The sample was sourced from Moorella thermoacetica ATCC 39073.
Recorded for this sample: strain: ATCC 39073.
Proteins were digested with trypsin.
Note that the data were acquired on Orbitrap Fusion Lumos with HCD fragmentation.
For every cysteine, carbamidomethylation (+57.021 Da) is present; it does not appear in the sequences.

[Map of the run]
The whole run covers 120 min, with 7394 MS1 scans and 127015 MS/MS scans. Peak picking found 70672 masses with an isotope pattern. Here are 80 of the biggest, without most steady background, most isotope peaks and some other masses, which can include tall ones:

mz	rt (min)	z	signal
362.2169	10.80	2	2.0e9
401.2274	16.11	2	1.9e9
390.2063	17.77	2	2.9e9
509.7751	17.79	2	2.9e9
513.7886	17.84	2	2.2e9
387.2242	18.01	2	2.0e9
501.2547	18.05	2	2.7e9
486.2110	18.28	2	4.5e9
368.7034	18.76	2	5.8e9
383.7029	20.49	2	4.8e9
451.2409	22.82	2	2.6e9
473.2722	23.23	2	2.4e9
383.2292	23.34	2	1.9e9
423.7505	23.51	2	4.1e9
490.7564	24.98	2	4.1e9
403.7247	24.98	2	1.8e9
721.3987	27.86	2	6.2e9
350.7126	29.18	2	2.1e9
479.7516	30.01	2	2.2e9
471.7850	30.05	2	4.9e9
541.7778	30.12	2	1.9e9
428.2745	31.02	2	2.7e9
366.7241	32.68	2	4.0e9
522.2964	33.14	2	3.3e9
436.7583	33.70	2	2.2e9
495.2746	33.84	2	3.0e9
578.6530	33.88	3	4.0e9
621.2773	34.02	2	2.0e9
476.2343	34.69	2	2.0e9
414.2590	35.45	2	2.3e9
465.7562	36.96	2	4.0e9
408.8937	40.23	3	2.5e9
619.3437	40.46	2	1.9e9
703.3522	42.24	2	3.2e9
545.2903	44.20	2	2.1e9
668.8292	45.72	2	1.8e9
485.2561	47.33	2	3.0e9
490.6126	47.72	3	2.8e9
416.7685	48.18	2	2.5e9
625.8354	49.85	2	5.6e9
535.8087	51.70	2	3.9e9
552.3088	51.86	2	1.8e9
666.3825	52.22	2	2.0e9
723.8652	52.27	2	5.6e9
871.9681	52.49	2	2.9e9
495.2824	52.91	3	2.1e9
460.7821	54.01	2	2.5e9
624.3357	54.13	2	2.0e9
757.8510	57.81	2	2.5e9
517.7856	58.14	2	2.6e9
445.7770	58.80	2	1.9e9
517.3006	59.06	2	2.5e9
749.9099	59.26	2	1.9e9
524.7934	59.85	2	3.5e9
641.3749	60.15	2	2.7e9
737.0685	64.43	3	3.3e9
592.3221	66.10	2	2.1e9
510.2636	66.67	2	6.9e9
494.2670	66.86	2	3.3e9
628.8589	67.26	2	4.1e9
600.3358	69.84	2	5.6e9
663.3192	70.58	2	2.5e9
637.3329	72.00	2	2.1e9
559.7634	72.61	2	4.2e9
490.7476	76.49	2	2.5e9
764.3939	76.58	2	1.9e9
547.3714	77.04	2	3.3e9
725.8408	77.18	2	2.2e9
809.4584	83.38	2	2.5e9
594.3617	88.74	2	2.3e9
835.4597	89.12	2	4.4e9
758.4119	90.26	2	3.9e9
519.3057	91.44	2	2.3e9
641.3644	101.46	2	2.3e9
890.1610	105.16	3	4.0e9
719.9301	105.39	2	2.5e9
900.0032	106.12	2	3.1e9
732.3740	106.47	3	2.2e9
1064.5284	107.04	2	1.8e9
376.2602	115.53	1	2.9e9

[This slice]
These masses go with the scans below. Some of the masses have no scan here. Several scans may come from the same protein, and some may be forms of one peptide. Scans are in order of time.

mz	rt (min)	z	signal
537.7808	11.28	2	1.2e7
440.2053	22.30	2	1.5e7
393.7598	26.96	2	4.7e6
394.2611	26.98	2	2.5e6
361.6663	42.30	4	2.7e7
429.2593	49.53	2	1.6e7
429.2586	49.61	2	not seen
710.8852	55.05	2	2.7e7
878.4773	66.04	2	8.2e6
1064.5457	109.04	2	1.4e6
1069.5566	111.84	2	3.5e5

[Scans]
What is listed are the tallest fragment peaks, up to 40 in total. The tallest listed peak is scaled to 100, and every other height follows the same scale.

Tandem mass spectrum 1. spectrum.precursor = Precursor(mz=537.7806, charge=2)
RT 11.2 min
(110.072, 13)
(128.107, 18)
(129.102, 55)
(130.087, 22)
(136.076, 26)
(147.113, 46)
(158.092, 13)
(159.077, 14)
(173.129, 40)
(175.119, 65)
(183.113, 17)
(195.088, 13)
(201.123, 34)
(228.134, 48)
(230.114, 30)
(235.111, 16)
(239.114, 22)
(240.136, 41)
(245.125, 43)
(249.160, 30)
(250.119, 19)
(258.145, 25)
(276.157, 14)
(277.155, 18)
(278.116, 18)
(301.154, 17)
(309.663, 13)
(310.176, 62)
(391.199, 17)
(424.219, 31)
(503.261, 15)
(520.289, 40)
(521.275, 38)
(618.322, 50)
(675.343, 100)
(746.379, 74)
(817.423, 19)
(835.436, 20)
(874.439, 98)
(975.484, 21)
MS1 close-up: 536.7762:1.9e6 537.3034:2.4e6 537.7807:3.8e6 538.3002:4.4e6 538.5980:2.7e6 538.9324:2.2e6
Candidate: VTGAAGPTTSGR (99%)
Protein: Hydro-lyase, Fe-S type, tartrate/fumarate subfamily, beta region (Moth_2282, Q2RG70)
Explained peaks:
y7	675.34
y10	874.44
y8	746.38
y1	175.12
y6	618.32
b3-H2O	240.14
a2	173.13
b2	201.12
internal-TGA	230.11
b3	258.15
y11	975.48
y9	817.42
y6-NH3^2	301.15
b2-H2O	183.11
y5-H2O	503.26
internal-TG	159.08
y6^2	309.66
y1-NH3	158.09

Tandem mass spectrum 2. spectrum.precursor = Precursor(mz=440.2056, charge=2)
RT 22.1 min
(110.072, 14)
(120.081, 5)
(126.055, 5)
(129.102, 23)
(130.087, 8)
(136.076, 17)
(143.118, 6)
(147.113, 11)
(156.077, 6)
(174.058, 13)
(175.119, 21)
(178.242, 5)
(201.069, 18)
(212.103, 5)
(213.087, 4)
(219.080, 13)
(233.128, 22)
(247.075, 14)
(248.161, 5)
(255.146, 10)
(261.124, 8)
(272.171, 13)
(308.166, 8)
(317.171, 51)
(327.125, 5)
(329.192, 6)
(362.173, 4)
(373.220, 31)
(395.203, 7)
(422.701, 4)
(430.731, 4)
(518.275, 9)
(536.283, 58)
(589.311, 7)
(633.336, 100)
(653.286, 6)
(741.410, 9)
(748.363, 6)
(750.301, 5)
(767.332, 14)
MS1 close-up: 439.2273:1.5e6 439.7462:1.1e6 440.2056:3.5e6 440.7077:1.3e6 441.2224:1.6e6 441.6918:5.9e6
Candidate: MDPYTPR (99%)
Protein: Hydro-lyase, Fe-S type, tartrate/fumarate subfamily, beta region (Moth_2282, Q2RG70)
Explained peaks:
y5	633.34
y4	536.28
y5^2	317.17
y3	373.22
internal-PY-CO	233.13
y1	175.12
imm Y	136.08
b2	247.08
y2	272.17
a2	219.08
y2-NH3	255.15
y4-H2O	518.28
y5-H2O^2	308.17
internal-PY	261.12
y6	748.36
internal-DP	213.09
internal-PYT	362.17

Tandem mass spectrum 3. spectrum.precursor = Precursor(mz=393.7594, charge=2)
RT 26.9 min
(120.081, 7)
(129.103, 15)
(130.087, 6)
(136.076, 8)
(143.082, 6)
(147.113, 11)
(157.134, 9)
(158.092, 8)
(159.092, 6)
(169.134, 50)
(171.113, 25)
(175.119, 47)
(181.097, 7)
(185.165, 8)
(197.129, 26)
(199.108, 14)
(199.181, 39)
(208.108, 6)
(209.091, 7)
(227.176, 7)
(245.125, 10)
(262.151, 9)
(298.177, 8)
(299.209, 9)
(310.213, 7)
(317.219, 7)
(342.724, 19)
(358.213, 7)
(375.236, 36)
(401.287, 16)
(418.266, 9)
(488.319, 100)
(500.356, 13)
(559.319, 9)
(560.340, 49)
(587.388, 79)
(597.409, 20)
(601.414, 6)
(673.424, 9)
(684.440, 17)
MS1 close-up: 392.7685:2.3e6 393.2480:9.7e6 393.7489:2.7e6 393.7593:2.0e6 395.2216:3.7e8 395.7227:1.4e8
Candidate: LIAATGLK (99%)
Protein: Hydro-lyase, Fe-S type, tartrate/fumarate subfamily, beta region (Moth_2282, Q2RG70)
Explained peaks:
y6	560.34
a2	199.18
y1-H2O	129.10
y1	147.11
y7	673.42
y4	418.27
y3-H2O	299.21
b2	227.18
y3	317.22
y1-NH3	130.09
Probable second peptide in the scan: TPVILSR [z=2] - y1 175.12, b2 199.11, y2 262.15, b3 298.18, y3 375.24, y4 488.32, y5 587.39, y6 684.44

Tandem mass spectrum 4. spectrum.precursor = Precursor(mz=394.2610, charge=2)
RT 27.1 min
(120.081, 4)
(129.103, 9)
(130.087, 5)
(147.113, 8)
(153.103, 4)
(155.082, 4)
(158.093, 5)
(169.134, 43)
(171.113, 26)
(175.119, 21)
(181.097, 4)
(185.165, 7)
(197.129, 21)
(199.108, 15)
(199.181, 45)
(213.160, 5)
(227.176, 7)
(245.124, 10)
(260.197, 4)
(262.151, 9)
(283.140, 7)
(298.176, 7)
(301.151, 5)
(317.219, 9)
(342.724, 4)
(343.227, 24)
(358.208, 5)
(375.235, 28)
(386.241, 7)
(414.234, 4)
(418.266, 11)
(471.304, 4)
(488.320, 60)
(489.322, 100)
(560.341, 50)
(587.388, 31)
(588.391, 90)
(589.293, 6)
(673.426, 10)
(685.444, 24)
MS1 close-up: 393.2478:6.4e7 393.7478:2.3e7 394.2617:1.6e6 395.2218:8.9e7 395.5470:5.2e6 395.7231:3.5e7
Candidate: LIAATGLK picked at isotope +1 (99%)
Protein: Hydro-lyase, Fe-S type, tartrate/fumarate subfamily, beta region (Moth_2282, Q2RG70)
Explained peaks:
y6	560.34
a2	199.18
y4	418.27
y7	673.43
y3	317.22
y1-H2O	129.10
y1	147.11
b2	227.18
internal-AATG	301.15
y1-NH3	130.09
y2	260.20

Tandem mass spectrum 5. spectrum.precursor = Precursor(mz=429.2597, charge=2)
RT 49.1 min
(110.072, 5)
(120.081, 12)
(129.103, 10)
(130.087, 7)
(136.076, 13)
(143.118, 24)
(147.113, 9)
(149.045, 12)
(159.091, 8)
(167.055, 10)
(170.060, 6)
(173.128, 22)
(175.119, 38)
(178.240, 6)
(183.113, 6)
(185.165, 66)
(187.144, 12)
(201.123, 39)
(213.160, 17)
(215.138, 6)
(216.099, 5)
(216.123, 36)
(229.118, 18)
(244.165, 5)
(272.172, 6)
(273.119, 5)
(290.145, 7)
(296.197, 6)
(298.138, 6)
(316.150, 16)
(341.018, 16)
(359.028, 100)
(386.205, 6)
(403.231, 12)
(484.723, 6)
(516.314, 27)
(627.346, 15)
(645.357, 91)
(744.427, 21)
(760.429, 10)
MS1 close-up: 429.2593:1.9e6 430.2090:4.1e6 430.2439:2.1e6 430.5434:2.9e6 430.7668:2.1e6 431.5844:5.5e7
Candidate: LVELLDR (99%)
Protein: Hydro-lyase, Fe-S type, tartrate/fumarate subfamily, beta region (Moth_2282, Q2RG70)
Explained peaks:
y5	645.36
a2	185.17
internal-VE-CO	201.12
y1	175.12
y4	516.31
y6	744.43
internal-VE	229.12
b2	213.16
y5-H2O	627.35
y3	403.23
y2	290.15
y3-NH3	386.21
y2-NH3	273.12

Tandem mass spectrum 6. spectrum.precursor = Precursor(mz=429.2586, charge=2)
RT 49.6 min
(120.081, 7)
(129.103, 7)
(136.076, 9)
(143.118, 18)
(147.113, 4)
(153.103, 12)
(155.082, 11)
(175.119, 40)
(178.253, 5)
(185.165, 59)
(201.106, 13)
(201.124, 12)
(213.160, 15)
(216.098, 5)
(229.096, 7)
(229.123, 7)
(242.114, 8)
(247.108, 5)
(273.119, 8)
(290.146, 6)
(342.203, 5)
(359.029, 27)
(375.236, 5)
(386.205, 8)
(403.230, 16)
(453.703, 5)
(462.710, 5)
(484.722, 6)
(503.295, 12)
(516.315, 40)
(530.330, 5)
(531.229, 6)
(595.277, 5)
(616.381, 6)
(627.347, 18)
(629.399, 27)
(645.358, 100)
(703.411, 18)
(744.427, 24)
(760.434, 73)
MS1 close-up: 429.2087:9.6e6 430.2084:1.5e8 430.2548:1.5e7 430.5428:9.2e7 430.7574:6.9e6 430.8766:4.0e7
Same precursor as scan 5 and at about the same time. The peaks in common include that scan's b2, y1, y2, y3, y4, y5 and y6.
Candidate: LVELLDR (99%)
Protein: Hydro-lyase, Fe-S type, tartrate/fumarate subfamily, beta region (Moth_2282, Q2RG70)
Explained peaks:
y5	645.36
a2	185.17
y4	516.32
y1	175.12
y6	744.43
y5-H2O	627.35
y3	403.23
b2	213.16
y3-NH3	386.21
y2-NH3	273.12
y2	290.15
b3	342.20

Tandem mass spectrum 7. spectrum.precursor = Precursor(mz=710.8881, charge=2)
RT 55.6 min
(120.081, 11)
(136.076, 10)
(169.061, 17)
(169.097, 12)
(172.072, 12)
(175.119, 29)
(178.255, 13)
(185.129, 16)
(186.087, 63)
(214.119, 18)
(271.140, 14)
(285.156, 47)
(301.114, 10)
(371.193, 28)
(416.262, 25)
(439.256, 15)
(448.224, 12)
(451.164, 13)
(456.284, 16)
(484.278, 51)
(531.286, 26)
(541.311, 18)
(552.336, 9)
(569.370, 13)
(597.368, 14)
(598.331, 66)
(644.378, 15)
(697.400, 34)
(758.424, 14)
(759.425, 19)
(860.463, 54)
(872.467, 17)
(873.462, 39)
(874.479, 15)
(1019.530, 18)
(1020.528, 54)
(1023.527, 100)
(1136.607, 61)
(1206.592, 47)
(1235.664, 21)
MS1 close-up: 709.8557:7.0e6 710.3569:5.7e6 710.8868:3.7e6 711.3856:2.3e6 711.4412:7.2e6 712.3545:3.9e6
Candidate: GQVIYYVGPTPAR (90%)
Protein: Hydro-lyase, Fe-S type, tartrate/fumarate subfamily, beta region (Moth_2282, Q2RG70)
Explained peaks:
y9	1023.53
y6	598.33
b2	186.09
y10	1136.61
y8	860.46
b3	285.16
y7	697.40
y1	175.12
y5	541.31
b2-NH3	169.06
internal-PA	169.10
imm Y	136.08

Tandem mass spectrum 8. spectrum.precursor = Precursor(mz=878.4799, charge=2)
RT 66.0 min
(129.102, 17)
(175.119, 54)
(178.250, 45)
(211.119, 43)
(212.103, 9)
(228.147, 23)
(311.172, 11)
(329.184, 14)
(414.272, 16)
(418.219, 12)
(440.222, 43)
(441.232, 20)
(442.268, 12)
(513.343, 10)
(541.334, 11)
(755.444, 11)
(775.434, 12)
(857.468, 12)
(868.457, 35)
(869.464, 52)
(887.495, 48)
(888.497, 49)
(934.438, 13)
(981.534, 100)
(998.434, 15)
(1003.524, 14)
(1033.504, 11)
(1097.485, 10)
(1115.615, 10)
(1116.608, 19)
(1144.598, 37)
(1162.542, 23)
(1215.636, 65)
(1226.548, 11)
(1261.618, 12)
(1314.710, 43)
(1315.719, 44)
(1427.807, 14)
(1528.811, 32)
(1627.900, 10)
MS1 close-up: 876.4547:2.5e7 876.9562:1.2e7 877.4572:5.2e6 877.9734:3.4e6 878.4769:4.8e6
Candidate: KAEIVAYPELGPEALR (90%)
Protein: Hydro-lyase, Fe-S type, tartrate/fumarate subfamily, beta region (Moth_2282, Q2RG70)
Explained peaks:
y9	981.53
y11	1215.64
y1	175.12
y12 13C	1315.72
y12	1314.71
y10	1144.60
a4	414.27
b3	329.18
y13	1427.81
b4	442.27
b7	775.43
y7	755.44
b3-H2O	311.17
b5	541.33
y15	1627.90
a5	513.34

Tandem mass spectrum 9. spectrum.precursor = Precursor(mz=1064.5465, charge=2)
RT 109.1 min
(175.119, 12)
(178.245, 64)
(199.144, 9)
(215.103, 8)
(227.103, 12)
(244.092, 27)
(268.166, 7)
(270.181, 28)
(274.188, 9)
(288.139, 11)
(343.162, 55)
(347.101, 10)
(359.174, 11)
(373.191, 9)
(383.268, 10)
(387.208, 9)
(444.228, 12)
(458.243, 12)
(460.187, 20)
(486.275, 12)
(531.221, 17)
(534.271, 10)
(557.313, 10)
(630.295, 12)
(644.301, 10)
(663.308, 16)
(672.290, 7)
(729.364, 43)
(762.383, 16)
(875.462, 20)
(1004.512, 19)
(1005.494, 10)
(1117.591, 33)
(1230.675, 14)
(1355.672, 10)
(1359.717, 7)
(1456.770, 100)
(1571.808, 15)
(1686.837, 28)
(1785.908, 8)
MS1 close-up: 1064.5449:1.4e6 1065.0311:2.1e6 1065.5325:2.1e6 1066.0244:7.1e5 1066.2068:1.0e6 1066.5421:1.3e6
Candidate: NLQDGIQELAAGAGKQFDPR (80%); else anything else (20%)
Protein: HD-GYP domain-containing protein (MOTE_00350, A0A1J5NTC8, Neomoorella thermoacetica), if the peptide is right
Explained peaks:
y11	1117.59
y12	1230.68
y1	175.12
y4	534.27
y3	387.21
y13	1359.72
Probable second peptide in the scan: VDQVDDPELLELVEMEVR [z=2] - y2 274.19, b6 672.29, y13 1571.81, y14 1686.84, y15 1785.91

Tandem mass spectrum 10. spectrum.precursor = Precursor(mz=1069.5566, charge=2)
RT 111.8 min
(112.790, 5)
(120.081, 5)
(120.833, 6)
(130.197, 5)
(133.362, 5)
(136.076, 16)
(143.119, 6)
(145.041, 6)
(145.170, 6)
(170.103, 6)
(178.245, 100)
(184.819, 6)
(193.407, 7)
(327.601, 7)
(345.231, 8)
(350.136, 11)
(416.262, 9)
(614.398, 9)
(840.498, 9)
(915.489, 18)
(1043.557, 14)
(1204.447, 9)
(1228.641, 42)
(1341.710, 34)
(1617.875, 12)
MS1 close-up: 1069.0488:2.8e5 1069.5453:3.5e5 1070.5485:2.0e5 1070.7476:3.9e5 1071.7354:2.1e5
Candidate: no reliable match

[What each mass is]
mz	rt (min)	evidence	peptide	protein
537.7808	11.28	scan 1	VTGAAGPTTSGR	Hydro-lyase, Fe-S type, tartrate/fumarate subfamily, beta region (Q2RG70)
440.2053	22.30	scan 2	MDPYTPR	Hydro-lyase, Fe-S type, tartrate/fumarate subfamily, beta region (Q2RG70)
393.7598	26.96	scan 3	LIAATGLK	Hydro-lyase, Fe-S type, tartrate/fumarate subfamily, beta region (Q2RG70)
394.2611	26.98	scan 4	LIAATGLK picked at isotope +1	Hydro-lyase, Fe-S type, tartrate/fumarate subfamily, beta region (Q2RG70)
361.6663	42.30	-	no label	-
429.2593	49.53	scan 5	LVELLDR	Hydro-lyase, Fe-S type, tartrate/fumarate subfamily, beta region (Q2RG70)
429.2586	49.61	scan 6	LVELLDR	Hydro-lyase, Fe-S type, tartrate/fumarate subfamily, beta region (Q2RG70)
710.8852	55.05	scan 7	GQVIYYVGPTPAR	Hydro-lyase, Fe-S type, tartrate/fumarate subfamily, beta region (Q2RG70)
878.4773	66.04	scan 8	KAEIVAYPELGPEALR	Hydro-lyase, Fe-S type, tartrate/fumarate subfamily, beta region (Q2RG70)
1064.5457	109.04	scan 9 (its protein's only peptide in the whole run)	NLQDGIQELAAGAGKQFDPR (uncertain)	HD-GYP domain-containing protein (A0A1J5NTC8), if the peptide is right (rests on one peptide)
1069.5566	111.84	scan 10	no label	-

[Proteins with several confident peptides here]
- Scans 1, 2, 3, 4, 5, 6, 7 and 8: 6 peptides of Hydro-lyase, Fe-S type, tartrate/fumarate subfamily, beta region (Moth_2282, Q2RG70). These scans cover residues 72-78, 88-100, 104-130 and 170-185 of its 219 residues.